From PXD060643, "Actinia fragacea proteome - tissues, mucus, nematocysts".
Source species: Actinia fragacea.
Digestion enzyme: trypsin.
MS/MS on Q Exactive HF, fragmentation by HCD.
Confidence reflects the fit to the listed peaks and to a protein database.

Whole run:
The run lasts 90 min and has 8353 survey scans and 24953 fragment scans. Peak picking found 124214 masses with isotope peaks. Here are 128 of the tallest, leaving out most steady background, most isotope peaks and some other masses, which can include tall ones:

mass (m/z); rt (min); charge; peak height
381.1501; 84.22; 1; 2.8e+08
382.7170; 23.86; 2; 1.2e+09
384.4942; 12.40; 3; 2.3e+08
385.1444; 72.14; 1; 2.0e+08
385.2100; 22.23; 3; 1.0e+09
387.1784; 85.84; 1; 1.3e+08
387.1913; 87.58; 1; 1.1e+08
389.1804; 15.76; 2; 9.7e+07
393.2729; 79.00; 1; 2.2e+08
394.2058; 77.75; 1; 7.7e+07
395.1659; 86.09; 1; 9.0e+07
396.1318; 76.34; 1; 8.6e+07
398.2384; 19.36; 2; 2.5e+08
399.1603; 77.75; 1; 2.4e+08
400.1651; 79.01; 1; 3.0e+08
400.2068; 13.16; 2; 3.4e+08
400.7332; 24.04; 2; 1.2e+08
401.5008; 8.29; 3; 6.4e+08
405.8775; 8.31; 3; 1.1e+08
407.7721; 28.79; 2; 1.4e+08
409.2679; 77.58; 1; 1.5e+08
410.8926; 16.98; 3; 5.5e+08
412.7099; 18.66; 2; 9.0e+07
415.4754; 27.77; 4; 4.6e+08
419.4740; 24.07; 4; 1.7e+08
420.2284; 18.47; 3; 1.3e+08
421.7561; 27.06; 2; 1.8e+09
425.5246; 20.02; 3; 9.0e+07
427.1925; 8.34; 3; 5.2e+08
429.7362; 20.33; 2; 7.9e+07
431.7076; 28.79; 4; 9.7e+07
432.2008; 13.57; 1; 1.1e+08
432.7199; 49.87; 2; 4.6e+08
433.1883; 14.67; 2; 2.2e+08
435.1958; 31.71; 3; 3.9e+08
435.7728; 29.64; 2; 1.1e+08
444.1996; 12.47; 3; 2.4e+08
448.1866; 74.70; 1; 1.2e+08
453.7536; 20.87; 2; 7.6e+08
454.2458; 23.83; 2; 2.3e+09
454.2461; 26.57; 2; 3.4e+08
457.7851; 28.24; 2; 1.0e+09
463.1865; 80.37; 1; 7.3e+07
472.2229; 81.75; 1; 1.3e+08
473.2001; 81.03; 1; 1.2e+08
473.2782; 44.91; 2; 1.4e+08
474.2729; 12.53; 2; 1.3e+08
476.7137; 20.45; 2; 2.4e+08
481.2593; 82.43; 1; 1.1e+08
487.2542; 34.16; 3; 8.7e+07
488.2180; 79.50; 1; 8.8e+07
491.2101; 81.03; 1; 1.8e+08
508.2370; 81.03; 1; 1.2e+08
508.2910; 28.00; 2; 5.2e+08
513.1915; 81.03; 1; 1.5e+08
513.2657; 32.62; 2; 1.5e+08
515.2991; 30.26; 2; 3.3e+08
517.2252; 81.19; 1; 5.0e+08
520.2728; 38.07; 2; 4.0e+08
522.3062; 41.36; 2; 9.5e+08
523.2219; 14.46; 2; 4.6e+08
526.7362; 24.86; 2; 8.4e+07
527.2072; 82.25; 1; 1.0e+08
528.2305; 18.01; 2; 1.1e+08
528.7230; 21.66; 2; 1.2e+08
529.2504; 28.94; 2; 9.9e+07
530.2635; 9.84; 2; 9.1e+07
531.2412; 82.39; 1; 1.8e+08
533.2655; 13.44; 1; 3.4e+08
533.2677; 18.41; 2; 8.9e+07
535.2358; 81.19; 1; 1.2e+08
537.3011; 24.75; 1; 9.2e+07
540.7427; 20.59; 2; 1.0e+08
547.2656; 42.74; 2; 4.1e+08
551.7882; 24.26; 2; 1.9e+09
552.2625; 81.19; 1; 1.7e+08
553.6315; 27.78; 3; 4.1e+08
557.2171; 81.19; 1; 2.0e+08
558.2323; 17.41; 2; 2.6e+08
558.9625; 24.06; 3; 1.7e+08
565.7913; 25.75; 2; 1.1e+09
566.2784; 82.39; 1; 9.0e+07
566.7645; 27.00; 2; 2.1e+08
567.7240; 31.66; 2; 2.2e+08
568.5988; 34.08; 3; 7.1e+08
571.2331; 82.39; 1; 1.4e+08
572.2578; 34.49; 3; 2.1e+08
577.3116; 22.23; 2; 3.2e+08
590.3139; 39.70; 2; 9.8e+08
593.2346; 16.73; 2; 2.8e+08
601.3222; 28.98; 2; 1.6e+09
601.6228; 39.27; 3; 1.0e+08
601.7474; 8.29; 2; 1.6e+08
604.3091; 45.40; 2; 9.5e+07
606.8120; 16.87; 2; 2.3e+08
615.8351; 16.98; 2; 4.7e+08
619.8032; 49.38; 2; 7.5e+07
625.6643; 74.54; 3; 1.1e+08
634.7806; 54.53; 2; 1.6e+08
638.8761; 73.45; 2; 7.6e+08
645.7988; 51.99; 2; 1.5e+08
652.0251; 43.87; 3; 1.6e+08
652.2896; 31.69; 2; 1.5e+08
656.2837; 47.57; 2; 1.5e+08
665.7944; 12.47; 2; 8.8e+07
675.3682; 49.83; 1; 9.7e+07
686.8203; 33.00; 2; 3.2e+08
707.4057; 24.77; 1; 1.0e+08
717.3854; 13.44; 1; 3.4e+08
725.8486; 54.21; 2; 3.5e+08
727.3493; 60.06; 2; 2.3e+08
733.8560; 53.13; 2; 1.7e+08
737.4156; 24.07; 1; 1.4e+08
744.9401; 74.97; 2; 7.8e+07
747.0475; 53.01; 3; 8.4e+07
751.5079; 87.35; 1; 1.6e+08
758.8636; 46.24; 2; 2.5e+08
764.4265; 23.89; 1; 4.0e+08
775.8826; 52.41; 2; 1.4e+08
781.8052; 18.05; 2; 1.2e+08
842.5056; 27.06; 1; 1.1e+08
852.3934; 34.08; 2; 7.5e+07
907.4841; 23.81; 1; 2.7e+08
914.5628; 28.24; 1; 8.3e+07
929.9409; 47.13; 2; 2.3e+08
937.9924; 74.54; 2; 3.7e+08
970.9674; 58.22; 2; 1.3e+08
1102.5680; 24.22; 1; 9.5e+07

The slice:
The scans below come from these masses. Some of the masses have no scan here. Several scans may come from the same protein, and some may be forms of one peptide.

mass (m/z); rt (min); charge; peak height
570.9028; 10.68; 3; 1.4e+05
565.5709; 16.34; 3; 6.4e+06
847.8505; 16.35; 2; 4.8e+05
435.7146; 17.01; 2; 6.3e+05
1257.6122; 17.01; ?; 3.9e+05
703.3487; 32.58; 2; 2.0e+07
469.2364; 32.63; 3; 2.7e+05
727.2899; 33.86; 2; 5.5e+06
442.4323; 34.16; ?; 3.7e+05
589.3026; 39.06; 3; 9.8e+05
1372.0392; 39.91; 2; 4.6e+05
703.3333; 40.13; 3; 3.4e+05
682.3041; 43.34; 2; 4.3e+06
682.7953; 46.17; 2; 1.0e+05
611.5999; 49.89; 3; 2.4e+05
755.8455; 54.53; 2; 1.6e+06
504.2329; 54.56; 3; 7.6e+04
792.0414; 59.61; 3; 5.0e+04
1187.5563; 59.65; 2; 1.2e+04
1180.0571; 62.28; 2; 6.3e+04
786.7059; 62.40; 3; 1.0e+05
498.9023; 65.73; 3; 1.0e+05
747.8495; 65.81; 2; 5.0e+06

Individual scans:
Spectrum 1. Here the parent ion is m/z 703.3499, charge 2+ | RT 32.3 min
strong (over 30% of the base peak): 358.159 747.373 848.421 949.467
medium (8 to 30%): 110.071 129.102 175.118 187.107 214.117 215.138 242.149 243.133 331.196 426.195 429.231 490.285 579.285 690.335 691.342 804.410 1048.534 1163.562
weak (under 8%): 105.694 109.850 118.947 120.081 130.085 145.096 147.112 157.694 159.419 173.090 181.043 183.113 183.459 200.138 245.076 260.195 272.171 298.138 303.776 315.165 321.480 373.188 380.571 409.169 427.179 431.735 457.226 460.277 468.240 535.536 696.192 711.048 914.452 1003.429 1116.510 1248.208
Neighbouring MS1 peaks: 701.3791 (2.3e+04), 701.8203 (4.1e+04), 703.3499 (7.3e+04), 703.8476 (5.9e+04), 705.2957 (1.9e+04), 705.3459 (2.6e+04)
Identified fragments:
175.118,y(1) +R
579.285,y(5)
747.373,y(7) +PA
848.421,y(8) +T
949.467,y(9) +T
1048.534,y(10) +V
1163.562,y(11) +D
243.133,b(2) +LE
358.159,b(3) +D
457.226,b(4) +V
215.138,a(2)
429.231,a(4)
245.076,int ED
Ranked matches: {"LEDVTTPAPYSGR": "almost certain, 99%"}
Protein: LOW QUALITY PROTEIN: scavenger receptor cysteine-rich domain superfamily protein-like (LOC116287676, A0A6P8H440, Actinia tenebrosa)

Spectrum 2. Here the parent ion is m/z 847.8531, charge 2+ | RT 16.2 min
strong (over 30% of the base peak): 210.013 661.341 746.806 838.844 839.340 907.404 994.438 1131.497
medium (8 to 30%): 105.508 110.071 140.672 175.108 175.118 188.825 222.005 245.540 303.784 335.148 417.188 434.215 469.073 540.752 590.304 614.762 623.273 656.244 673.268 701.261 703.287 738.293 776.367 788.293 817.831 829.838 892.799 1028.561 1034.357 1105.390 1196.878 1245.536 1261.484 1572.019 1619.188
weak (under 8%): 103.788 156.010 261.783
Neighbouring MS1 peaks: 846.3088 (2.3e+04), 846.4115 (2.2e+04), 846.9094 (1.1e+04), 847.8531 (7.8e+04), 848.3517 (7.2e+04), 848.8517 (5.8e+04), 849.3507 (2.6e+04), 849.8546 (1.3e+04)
Identified fragments:
175.118,y(1) +R
335.148,y(2) +C(cam)
434.215,y(3) +V
590.304,y(5) +GV
661.341,y(6) +A
776.367,y(7) +D
907.404,y(8) +M
994.438,y(9) +S
1131.497,y(10) +H
1245.536,y(11) +N
623.273,y(11)^2
703.287,y(12)^2 +C(cam)
746.806,y(13)^2 +S
701.261,b(6)
788.293,b(7) +S
1034.357,b(9) +MD
1105.390,b(10) +A
1261.484,b(12) +GV
417.188,y(3)-17
614.762,y(11)-17^2
738.293,y(13)-17^2
175.108,a(2)
673.268,a(6)
838.844,prec-18^2
839.340,prec-17^2
110.071,Imm-H
Ranked matches: {"TTSC(cam)NHSMDAGVVC(cam)R": "almost certain, 99%"}
Protein: LOW QUALITY PROTEIN: scavenger receptor cysteine-rich domain superfamily protein-like (LOC116287676, A0A6P8H440, Actinia tenebrosa)

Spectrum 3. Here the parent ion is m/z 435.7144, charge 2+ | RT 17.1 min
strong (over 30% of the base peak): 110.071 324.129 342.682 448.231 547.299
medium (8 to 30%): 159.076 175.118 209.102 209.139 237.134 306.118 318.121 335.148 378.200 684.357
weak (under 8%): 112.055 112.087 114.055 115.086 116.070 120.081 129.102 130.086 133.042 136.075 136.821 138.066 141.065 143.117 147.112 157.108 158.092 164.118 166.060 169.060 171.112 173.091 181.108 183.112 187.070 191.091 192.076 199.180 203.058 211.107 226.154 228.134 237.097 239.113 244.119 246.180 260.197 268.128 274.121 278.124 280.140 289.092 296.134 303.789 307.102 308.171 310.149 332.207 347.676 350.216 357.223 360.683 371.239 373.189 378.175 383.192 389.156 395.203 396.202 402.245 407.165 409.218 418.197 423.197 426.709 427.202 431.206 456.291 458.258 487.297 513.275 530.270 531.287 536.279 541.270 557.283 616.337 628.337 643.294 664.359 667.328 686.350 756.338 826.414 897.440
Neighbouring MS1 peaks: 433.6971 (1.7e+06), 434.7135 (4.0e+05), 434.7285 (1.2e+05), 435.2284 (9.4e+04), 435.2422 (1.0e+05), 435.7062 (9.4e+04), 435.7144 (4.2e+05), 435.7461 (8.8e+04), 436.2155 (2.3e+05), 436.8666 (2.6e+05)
Identified fragments:
175.118,y(1) +R
335.148,y(2) +C(cam)
448.231,y(3) +I
547.299,y(4) +V
684.357,y(5) +H
342.682,y(5)^2
378.200,y(6)^2 +A
187.070,b(2) +DA
324.129,b(3) +H
423.197,b(4) +V
536.279,b(5) +I
157.108,y(1)-18
158.092,y(1)-17
318.121,y(2)-17
431.206,y(3)-17
530.270,y(4)-17
667.328,y(5)-17
169.060,b(2)-18
306.118,b(3)-18
159.076,a(2)
296.134,a(3)
395.203,a(4)
426.709,prec-18^2
427.202,prec-17^2
181.108,int AH-28
209.102,int AH
209.139,int HV-28
237.134,int HV
274.121,int IC(cam)
308.171,int AHV
350.216,int HVI
373.189,int VIC(cam)
110.071,Imm-H
112.087,Imm-R-17
133.042,Imm-C(cam)
Ranked matches: {"DAHVIC(cam)R": "almost certain, 99%"}
Protein: LOW QUALITY PROTEIN: scavenger receptor cysteine-rich domain superfamily protein-like (LOC116287676, A0A6P8H440, Actinia tenebrosa)

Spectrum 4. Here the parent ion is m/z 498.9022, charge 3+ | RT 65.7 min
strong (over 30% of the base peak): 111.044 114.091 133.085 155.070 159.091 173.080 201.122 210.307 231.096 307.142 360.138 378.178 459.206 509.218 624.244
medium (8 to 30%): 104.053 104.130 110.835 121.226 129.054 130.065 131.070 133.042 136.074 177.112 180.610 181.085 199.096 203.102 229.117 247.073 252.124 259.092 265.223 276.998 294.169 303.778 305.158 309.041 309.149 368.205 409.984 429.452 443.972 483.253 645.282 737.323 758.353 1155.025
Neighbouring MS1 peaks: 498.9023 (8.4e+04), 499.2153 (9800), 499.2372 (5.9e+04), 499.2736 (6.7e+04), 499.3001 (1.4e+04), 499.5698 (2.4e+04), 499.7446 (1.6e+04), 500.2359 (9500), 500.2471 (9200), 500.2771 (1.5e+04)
Identified fragments:
307.142,y(2) +C(cam)K
378.178,y(3) +A
509.218,y(4) +M
624.244,y(5) +D
737.323,y(6) +L
231.096,b(2) +TE
360.138,b(3) +E
459.206,b(4) +V
645.282,b(5) +W
203.102,a(2)
104.053,Imm-M
133.042,Imm-C(cam)
159.091,Imm-W
Ranked matches: {"TEEVWLLDMAC(cam)K": "almost certain, 99%"}
Protein: LOW QUALITY PROTEIN: scavenger receptor cysteine-rich domain superfamily protein-like (LOC116287676, A0A6P8H440, Actinia tenebrosa)

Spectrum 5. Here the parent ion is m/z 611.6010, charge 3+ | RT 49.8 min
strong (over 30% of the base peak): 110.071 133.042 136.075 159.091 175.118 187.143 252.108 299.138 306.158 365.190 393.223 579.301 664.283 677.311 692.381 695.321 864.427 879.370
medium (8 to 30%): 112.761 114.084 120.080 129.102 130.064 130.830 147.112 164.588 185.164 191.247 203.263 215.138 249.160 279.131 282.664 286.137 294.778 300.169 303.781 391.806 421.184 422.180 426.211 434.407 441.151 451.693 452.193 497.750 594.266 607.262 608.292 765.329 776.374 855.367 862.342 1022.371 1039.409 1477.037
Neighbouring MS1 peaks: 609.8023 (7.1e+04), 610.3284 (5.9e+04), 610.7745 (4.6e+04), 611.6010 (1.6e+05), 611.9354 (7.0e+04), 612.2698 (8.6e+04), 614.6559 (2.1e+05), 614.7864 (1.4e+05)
Identified fragments: nothing assigned
Ranked matches: none found

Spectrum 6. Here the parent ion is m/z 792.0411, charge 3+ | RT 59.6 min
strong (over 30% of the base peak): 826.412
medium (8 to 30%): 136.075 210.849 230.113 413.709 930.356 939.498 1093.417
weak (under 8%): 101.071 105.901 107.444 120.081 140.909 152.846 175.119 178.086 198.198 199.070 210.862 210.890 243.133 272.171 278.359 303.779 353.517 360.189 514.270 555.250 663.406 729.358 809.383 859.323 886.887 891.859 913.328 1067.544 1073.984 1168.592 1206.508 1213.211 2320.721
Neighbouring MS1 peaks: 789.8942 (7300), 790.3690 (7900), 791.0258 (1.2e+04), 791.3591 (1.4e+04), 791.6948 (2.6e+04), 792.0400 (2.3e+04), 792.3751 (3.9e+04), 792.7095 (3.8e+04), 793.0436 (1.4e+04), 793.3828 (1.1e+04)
Identified fragments:
175.119,y(1) +R
272.171,y(2) +P
514.270,y(5) +AGN
729.358,y(7) +SQ
826.412,y(8) +P
413.709,y(8)^2
939.498,y(9) +I
1067.544,y(10) +Q
1168.592,y(11) +T
859.323,b(7)
930.356,b(8) +A
1093.417,b(9) +Y
1206.508,b(10) +I
809.383,y(8)-17
913.328,b(8)-17
230.113,int TQ
555.250,int PSQAGN
101.071,Imm-Q
136.075,Imm-Y
Ranked matches: {"M(ox)NGYYDVAYITQIPSQAGNPR": "almost certain, 99%"}
Protein: LOW QUALITY PROTEIN: scavenger receptor cysteine-rich domain superfamily protein-like (LOC116287676, A0A6P8H440, Actinia tenebrosa)

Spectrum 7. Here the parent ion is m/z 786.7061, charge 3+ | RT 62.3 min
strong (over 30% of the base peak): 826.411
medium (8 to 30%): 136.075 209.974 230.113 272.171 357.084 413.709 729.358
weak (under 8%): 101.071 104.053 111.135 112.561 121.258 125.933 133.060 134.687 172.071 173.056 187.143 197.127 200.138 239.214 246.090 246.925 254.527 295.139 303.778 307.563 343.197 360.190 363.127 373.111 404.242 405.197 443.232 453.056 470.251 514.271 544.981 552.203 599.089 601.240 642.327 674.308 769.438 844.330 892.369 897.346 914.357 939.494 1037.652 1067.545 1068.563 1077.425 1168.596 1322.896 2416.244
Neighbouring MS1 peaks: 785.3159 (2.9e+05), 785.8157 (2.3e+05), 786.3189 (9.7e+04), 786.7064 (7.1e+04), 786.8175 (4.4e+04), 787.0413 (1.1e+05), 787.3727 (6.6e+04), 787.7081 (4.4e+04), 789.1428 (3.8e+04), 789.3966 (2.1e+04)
Compared with scan 6, the neutral mass is about 16.01 Da lighter. The peaks in common include scan 6's y(2), y(5), y(7), y(8), y(8)^2, y(9), y(10) and y(11). Moved by the same mass: that scan's b(8) to 914.357, b(9) to 1077.425.
Identified fragments:
272.171,y(2) +PR
443.232,y(4) +GN
514.271,y(5) +A
642.327,y(6) +Q
729.358,y(7) +S
826.411,y(8) +P
413.709,y(8)^2
939.494,y(9) +I
470.251,y(9)^2
1067.545,y(10) +Q
1168.596,y(11) +T
246.090,b(2) +MN
914.357,b(8)
1077.425,b(9) +Y
405.197,y(8)-17^2
897.346,b(8)-17
172.071,int NG
230.113,int TQ
343.197,int ITQ
101.071,Imm-Q
104.053,Imm-M
136.075,Imm-Y
Ranked matches: {"MNGYYDVAYITQIPSQAGNPR": "almost certain, 99%"}
Protein: LOW QUALITY PROTEIN: scavenger receptor cysteine-rich domain superfamily protein-like (LOC116287676, A0A6P8H440, Actinia tenebrosa)

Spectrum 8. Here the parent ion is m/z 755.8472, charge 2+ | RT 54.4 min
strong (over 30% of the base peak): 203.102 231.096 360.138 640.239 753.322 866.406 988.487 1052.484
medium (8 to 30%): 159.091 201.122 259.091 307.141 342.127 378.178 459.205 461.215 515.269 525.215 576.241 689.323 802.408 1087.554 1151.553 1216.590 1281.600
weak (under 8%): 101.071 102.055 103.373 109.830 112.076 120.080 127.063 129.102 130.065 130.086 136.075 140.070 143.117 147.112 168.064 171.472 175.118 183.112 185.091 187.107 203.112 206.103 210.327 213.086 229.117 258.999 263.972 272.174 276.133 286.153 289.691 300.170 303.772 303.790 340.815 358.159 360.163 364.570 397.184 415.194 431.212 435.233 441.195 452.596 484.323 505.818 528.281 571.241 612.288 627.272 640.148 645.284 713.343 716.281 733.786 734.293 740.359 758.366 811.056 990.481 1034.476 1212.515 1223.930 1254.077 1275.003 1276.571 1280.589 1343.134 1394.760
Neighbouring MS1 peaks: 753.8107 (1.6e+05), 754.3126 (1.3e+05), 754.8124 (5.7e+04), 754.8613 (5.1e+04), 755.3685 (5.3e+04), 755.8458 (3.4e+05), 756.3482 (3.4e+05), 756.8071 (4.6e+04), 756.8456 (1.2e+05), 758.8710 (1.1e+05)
Relative to scan 4, this peptide measures about 16.00 Da heavier. Recurring here: scan 4's b(2), b(3), b(4), b(5), y(2) and y(3). Shifted by that mass: scan 4's y(4) to 525.215, y(5) to 640.239, y(6) to 753.322.
Identified fragments:
147.112,y(1) +K
307.141,y(2) +C(cam)
378.178,y(3) +A
525.215,y(4) +M(ox)
640.239,y(5) +D
753.322,y(6) +L
866.406,y(7) +L
1052.484,y(8) +W
1151.553,y(9) +V
1280.589,y(10) +E
231.096,b(2) +TE
360.138,b(3) +E
459.205,b(4) +V
645.284,b(5) +W
758.366,b(6) +L
129.102,y(1)-18
130.086,y(1)-17
461.215,y(4)-64
576.241,y(5)-64
689.323,y(6)-64
802.408,y(7)-64
988.487,y(8)-64
1034.476,y(8)-18
1087.554,y(9)-64
1216.590,y(10)-64
213.086,b(2)-18
342.127,b(3)-18
441.195,b(4)-18
627.272,b(5)-18
740.359,b(6)-18
203.102,a(2)
431.212,a(4)
201.122,int EV-28
229.117,int EV
259.091,int EE
272.174,int WL-28
286.153,int VW
300.170,int WL
358.159,int EEV
397.184,int EVW-18
415.194,int EVW
528.281,int EVWL
102.055,Imm-E
159.091,Imm-W
Ranked matches: {"TEEVWLLDM(ox)AC(cam)K": "almost certain, 99%"}
Protein: LOW QUALITY PROTEIN: scavenger receptor cysteine-rich domain superfamily protein-like (LOC116287676, A0A6P8H440, Actinia tenebrosa)

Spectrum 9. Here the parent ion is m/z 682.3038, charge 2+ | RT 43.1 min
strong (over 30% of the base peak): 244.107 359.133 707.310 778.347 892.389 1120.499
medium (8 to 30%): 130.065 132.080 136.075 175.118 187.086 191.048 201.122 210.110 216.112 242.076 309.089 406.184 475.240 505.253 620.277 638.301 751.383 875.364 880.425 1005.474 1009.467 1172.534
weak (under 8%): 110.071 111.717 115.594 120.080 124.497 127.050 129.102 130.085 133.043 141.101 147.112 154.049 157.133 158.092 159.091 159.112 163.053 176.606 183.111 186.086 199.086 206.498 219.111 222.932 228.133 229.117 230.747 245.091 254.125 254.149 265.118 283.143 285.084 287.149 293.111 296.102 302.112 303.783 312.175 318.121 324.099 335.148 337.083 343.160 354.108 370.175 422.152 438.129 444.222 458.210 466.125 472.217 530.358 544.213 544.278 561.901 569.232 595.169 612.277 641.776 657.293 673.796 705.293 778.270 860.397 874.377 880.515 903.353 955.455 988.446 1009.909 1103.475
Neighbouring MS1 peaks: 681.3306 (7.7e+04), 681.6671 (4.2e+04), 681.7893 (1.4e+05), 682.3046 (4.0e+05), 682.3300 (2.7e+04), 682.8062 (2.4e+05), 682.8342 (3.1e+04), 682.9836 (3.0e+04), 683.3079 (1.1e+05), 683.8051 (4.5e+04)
Identified fragments:
175.118,y(1) +R
335.148,y(2) +C(cam)
406.184,y(3) +A
505.253,y(4) +V
620.277,y(5) +D
707.310,y(6) +S
778.347,y(7) +A
892.389,y(8) +N
1005.474,y(9) +I
1120.499,y(10) +D
244.107,b(2) +GW
359.133,b(3) +D
472.217,b(4) +I
657.293,b(6) +NA
158.092,y(1)-17
318.121,y(2)-17
874.377,y(8)-18
875.364,y(8)-17
988.446,y(9)-17
1103.475,y(10)-17
569.232,b(5)-17
216.112,a(2)
444.222,a(4)
673.796,prec-17^2
186.086,int NA
201.122,int DI-28
228.133,int IN
229.117,int DI
302.112,int WD
343.160,int DIN
133.043,Imm-C(cam)
159.091,Imm-W
Ranked matches: {"GWDINASDVAC(cam)R": "almost certain, 99%"}
Protein: LOW QUALITY PROTEIN: scavenger receptor cysteine-rich domain superfamily protein-like (LOC116287676, A0A6P8H440, Actinia tenebrosa)

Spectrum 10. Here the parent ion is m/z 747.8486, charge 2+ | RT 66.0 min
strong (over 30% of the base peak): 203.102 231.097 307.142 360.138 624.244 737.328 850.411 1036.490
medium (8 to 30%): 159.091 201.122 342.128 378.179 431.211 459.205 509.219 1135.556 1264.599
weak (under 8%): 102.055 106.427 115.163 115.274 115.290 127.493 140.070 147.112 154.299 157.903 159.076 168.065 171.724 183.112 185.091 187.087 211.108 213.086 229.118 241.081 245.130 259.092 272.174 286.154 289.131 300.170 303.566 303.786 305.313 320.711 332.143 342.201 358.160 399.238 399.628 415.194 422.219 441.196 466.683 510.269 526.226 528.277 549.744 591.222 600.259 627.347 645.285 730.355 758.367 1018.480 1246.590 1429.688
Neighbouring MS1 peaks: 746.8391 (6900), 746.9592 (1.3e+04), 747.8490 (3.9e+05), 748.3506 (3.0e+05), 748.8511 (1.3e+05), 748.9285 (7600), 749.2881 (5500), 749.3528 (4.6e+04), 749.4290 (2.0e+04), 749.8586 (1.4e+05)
Same neutral mass as scan 4, in a different charge state and at about the same time. Shared peaks include scan 4's b(3), b(4), b(5), y(2), y(3), y(4), y(5) and y(6).
Identified fragments:
147.112,y(1) +K
307.142,y(2) +C(cam)
378.179,y(3) +A
509.219,y(4) +M
624.244,y(5) +D
737.328,y(6) +L
850.411,y(7) +L
1036.490,y(8) +W
1135.556,y(9) +V
1264.599,y(10) +E
231.097,b(2) +TE
360.138,b(3) +E
459.205,b(4) +V
645.285,b(5) +W
758.367,b(6) +L
289.131,y(2)-18
1018.480,y(8)-18
1246.590,y(10)-18
213.086,b(2)-18
342.128,b(3)-18
441.196,b(4)-18
203.102,a(2)
332.143,a(3)
431.211,a(4)
201.122,int EV-28
211.108,int EV-18
229.118,int EV
241.081,int EE-18
259.092,int EE
272.174,int WL-28
286.154,int VW
300.170,int WL
342.201,int LLD
358.160,int EEV
399.238,int VWL
415.194,int EVW
528.277,int EVWL
102.055,Imm-E
159.091,Imm-W
Ranked matches: {"TEEVWLLDMAC(cam)K": "almost certain, 99%"}
Protein: LOW QUALITY PROTEIN: scavenger receptor cysteine-rich domain superfamily protein-like (LOC116287676, A0A6P8H440, Actinia tenebrosa)

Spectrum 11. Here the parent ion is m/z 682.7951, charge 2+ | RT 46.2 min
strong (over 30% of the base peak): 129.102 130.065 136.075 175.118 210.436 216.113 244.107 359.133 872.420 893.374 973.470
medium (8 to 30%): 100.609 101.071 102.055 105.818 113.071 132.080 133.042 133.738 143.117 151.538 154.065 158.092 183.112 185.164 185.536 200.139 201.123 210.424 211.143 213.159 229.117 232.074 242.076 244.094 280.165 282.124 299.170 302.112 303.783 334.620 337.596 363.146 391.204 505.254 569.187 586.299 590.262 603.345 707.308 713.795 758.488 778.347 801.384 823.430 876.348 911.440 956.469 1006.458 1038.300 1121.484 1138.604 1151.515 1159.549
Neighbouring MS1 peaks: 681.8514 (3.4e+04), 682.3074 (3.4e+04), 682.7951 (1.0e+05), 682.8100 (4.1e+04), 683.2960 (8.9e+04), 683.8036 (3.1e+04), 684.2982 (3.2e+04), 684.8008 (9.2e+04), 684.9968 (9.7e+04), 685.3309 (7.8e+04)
Against scan 9, the neutral mass is about 0.98 Da heavier. Shared peaks include scan 9's b(2), b(3), y(1), y(4), y(6) and y(7). Shifted by that mass: scan 9's y(8) to 893.374, y(9) to 1006.458, y(10) to 1121.484.
Identified fragments:
175.118,y(1) +R
505.254,y(4) +VAC(cam)
707.308,y(6) +SD
778.347,y(7) +A
893.374,y(8) +N(deam)
1006.458,y(9) +I
1121.484,y(10) +D
244.107,b(2) +GW
359.133,b(3) +D
158.092,y(1)-17
876.348,y(8)-17
216.113,a(2)
133.042,Imm-C(cam)
Ranked matches: {"GWDIN(deam)ASDVAC(cam)R": "almost certain, 99%"}
Protein: LOW QUALITY PROTEIN: scavenger receptor cysteine-rich domain superfamily protein-like (LOC116287676, A0A6P8H440, Actinia tenebrosa)

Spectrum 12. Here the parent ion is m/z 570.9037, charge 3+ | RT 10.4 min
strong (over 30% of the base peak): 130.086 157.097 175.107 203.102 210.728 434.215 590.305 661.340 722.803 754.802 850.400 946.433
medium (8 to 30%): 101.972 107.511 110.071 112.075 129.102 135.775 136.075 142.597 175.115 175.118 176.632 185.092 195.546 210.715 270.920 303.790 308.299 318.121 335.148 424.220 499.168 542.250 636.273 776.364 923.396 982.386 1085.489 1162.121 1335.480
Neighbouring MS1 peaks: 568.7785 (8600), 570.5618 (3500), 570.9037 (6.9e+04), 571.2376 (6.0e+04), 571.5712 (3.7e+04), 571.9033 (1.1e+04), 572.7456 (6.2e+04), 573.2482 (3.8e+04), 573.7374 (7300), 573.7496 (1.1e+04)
Relative to scan 2, this peptide measures about 16.00 Da heavier. Recurring here: that scan's y(1), y(2), y(3), y(5), y(6) and y(7). Shifted by that mass, divided by the ion's charge: that scan's y(8) to 923.396, y(13)^2 to 754.802.
Identified fragments:
175.118,y(1) +R
335.148,y(2) +C(cam)
434.215,y(3) +V
590.305,y(5) +GV
661.340,y(6) +A
776.364,y(7) +D
923.396,y(8) +M(ox)
754.802,y(13)^2
203.102,b(2) +TT
318.121,y(2)-17
946.433,y(9)-64
722.803,y(13)-64^2
185.092,b(2)-18
175.107,a(2)
129.102,int GV-28
157.097,int GV
499.168,int SC(cam)NH
110.071,Imm-H
Ranked matches: {"TTSC(cam)NHSM(ox)DAGVVC(cam)R": "almost certain, 99%"}
Protein: LOW QUALITY PROTEIN: scavenger receptor cysteine-rich domain superfamily protein-like (LOC116287676, A0A6P8H440, Actinia tenebrosa)

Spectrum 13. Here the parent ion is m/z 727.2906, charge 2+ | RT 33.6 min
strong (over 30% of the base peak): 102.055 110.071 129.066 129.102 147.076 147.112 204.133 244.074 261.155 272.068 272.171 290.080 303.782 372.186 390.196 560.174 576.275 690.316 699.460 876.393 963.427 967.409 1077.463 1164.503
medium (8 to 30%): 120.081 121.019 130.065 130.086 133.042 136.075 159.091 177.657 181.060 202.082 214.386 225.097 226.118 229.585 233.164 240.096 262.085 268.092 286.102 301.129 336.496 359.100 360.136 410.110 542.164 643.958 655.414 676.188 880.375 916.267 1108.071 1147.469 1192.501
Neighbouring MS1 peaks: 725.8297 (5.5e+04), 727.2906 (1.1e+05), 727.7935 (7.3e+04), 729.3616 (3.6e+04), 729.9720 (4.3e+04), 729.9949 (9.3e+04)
Identified fragments:
147.112,y(1) +K
261.155,y(2) +N
390.196,y(3) +E
576.275,y(4) +W
690.316,y(5) +N
876.393,y(6) +W
963.427,y(7) +S
1077.463,y(8) +N
1164.503,y(9) +S
290.080,b(2) +EC(cam)
129.102,y(1)-18
130.086,y(1)-17
372.186,y(3)-18
1147.469,y(9)-17
272.068,b(2)-18
359.100,b(3)-18
560.174,b(5)-18
102.055,a(1)
262.085,a(2)
202.082,int SN
301.129,int WN
133.042,Imm-C(cam)
159.091,Imm-W
Ranked matches: {"EC(cam)SNSWNWENK": "almost certain, 99%"}
Protein: LOW QUALITY PROTEIN: scavenger receptor cysteine-rich domain superfamily protein-like (LOC116287676, A0A6P8H440, Actinia tenebrosa)

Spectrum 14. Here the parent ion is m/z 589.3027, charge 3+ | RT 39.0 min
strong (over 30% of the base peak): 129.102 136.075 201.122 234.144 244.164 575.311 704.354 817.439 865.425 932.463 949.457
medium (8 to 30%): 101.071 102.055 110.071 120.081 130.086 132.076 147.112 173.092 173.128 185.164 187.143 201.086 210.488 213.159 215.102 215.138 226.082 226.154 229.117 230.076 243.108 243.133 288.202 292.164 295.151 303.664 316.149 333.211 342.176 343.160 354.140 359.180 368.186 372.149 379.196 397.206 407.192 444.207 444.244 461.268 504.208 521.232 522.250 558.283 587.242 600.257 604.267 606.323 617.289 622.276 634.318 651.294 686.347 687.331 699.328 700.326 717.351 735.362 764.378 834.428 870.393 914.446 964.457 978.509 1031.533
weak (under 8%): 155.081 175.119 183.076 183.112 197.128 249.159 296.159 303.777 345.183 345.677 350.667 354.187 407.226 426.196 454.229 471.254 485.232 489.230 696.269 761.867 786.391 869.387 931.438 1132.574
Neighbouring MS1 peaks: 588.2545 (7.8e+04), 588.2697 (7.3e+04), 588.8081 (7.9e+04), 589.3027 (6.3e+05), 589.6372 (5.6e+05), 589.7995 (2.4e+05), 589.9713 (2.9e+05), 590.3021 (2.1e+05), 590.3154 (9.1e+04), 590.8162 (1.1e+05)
Identified fragments:
147.112,y(1) +K
234.144,y(2) +S
333.211,y(3) +V
461.268,y(4) +Q
575.311,y(5) +N
704.354,y(6) +E
817.439,y(7) +L
932.463,y(8) +D
1031.533,y(9) +V
1132.574,y(10) +T
292.164,b(2) +YK
407.192,b(3) +D
521.232,b(4) +N
634.318,b(5) +I
735.362,b(6) +T
368.186,b(6)^2
834.428,b(7) +V
949.457,b(8) +D
717.351,b(12)^2
129.102,y(1)-18
130.086,y(1)-17
444.244,y(4)-17
558.283,y(5)-17
686.347,y(6)-18
687.331,y(6)-17
914.446,y(8)-18
504.208,b(4)-17
617.289,b(5)-17
359.180,b(6)-18^2
379.196,a(3)
606.323,a(5)
173.128,int TV-28
183.112,int TV-18
187.143,int IT-28
197.128,int IT-18
201.122,int TV
215.102,int VD
215.138,int IT
229.117,int DL
230.076,int DN
243.108,int NQ
243.133,int LE
316.149,int TVD
342.176,int NQV
343.160,int DNI
354.140,int ENQ-18
372.149,int ENQ
444.207,int DNIT
471.254,int KDNI
485.232,int LENQ
101.071,Imm-Q
102.055,Imm-E
136.075,Imm-Y
Ranked matches: {"YKDNITVDLENQVSK": "almost certain, 99%"}
Protein: LOW QUALITY PROTEIN: scavenger receptor cysteine-rich domain superfamily protein-like (LOC116287676, A0A6P8H440, Actinia tenebrosa)

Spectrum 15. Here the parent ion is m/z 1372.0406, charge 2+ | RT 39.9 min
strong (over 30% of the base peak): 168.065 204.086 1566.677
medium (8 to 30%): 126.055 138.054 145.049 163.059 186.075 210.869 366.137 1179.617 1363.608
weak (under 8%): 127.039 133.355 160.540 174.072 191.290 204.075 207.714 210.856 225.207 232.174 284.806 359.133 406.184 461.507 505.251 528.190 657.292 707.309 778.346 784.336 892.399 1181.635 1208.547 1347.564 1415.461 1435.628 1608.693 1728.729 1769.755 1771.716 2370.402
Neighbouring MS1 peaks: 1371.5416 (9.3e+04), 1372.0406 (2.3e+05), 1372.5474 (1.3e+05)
Identified fragments:
406.184,y(3) +AC(cam)R
505.251,y(4) +V
707.309,y(6) +SD
778.346,y(7) +A
359.133,b(3) +GWD
657.292,b(6) +INA
138.054,HexNAc fragment oxonium
168.065,HexNAc-2H2O oxonium
186.075,HexNAc-H2O oxonium
204.086,HexNAc oxonium
366.137,HexHexNAc oxonium
528.190,Hex2HexNAc oxonium
1363.608,Y0
1566.677,Y1
1769.755,Y2
Ranked matches: {"GWDIN(HexNAc2Hex6)ASDVAC(cam)R isolated at M+1": "highly likely, 90%"}
Protein: LOW QUALITY PROTEIN: scavenger receptor cysteine-rich domain superfamily protein-like (LOC116287676, A0A6P8H440, Actinia tenebrosa)

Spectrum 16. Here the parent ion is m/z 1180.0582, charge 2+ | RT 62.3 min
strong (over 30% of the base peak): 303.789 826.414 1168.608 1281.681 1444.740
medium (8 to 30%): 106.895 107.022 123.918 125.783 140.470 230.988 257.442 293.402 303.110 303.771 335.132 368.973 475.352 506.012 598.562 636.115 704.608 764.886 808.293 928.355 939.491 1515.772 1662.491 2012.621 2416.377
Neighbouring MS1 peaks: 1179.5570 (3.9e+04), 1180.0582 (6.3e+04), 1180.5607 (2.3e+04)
Identified fragments:
826.414,y(8)
939.491,y(9) +I
1168.608,y(11) +TQ
1281.681,y(12) +I
1444.740,y(13) +Y
1515.772,y(14) +A
303.110,b(3) +MNG
335.132,int NGY
Ranked matches: {"MNGYYDVAYITQIPSQAGNPR isolated at M+1": "highly likely, 90%"}
Protein: LOW QUALITY PROTEIN: scavenger receptor cysteine-rich domain superfamily protein-like (LOC116287676, A0A6P8H440, Actinia tenebrosa)

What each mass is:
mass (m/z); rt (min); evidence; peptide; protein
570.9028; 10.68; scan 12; TTSC(cam)NHSM(ox)DAGVVC(cam)R; LOW QUALITY PROTEIN: scavenger receptor cysteine-rich domain superfamily protein-like (A0A6P8H440)
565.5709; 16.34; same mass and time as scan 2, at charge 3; TTSC(cam)NHSMDAGVVC(cam)R; LOW QUALITY PROTEIN: scavenger receptor cysteine-rich domain superfamily protein-like (A0A6P8H440)
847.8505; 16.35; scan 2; TTSC(cam)NHSMDAGVVC(cam)R; LOW QUALITY PROTEIN: scavenger receptor cysteine-rich domain superfamily protein-like (A0A6P8H440)
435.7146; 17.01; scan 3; DAHVIC(cam)R; LOW QUALITY PROTEIN: scavenger receptor cysteine-rich domain superfamily protein-like (A0A6P8H440)
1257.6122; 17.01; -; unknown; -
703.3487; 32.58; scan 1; LEDVTTPAPYSGR; LOW QUALITY PROTEIN: scavenger receptor cysteine-rich domain superfamily protein-like (A0A6P8H440)
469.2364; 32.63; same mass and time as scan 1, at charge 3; LEDVTTPAPYSGR; LOW QUALITY PROTEIN: scavenger receptor cysteine-rich domain superfamily protein-like (A0A6P8H440)
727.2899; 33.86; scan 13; EC(cam)SNSWNWENK; LOW QUALITY PROTEIN: scavenger receptor cysteine-rich domain superfamily protein-like (A0A6P8H440)
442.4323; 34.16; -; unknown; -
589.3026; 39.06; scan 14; YKDNITVDLENQVSK; LOW QUALITY PROTEIN: scavenger receptor cysteine-rich domain superfamily protein-like (A0A6P8H440)
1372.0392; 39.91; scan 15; GWDIN(HexNAc2Hex6)ASDVAC(cam)R isolated at M+1; LOW QUALITY PROTEIN: scavenger receptor cysteine-rich domain superfamily protein-like (A0A6P8H440)
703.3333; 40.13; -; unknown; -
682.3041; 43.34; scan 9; GWDINASDVAC(cam)R; LOW QUALITY PROTEIN: scavenger receptor cysteine-rich domain superfamily protein-like (A0A6P8H440)
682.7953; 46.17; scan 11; GWDIN(deam)ASDVAC(cam)R; LOW QUALITY PROTEIN: scavenger receptor cysteine-rich domain superfamily protein-like (A0A6P8H440)
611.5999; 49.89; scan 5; unknown; -
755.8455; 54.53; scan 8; TEEVWLLDM(ox)AC(cam)K; LOW QUALITY PROTEIN: scavenger receptor cysteine-rich domain superfamily protein-like (A0A6P8H440)
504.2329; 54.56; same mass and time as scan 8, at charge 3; TEEVWLLDM(ox)AC(cam)K; LOW QUALITY PROTEIN: scavenger receptor cysteine-rich domain superfamily protein-like (A0A6P8H440)
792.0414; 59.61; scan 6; M(ox)NGYYDVAYITQIPSQAGNPR; LOW QUALITY PROTEIN: scavenger receptor cysteine-rich domain superfamily protein-like (A0A6P8H440)
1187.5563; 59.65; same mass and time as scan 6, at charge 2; M(ox)NGYYDVAYITQIPSQAGNPR; LOW QUALITY PROTEIN: scavenger receptor cysteine-rich domain superfamily protein-like (A0A6P8H440)
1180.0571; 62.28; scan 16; MNGYYDVAYITQIPSQAGNPR isolated at M+1; LOW QUALITY PROTEIN: scavenger receptor cysteine-rich domain superfamily protein-like (A0A6P8H440)
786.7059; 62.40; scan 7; MNGYYDVAYITQIPSQAGNPR; LOW QUALITY PROTEIN: scavenger receptor cysteine-rich domain superfamily protein-like (A0A6P8H440)
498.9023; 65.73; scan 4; TEEVWLLDMAC(cam)K; LOW QUALITY PROTEIN: scavenger receptor cysteine-rich domain superfamily protein-like (A0A6P8H440)
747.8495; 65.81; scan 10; TEEVWLLDMAC(cam)K; LOW QUALITY PROTEIN: scavenger receptor cysteine-rich domain superfamily protein-like (A0A6P8H440)

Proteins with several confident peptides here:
- Scans 1, 2, 3, 4, 6, 7, 8, 9, 10, 11, 12, 13, 14, 15 and 16: 8 peptides of LOW QUALITY PROTEIN: scavenger receptor cysteine-rich domain superfamily protein-like (LOC116287676, A0A6P8H440, Actinia tenebrosa). These scans cover residues 316-327, 432-464, 472-482, 508-520, 541-547, 706-720 and 722-736 of its 1449 residues.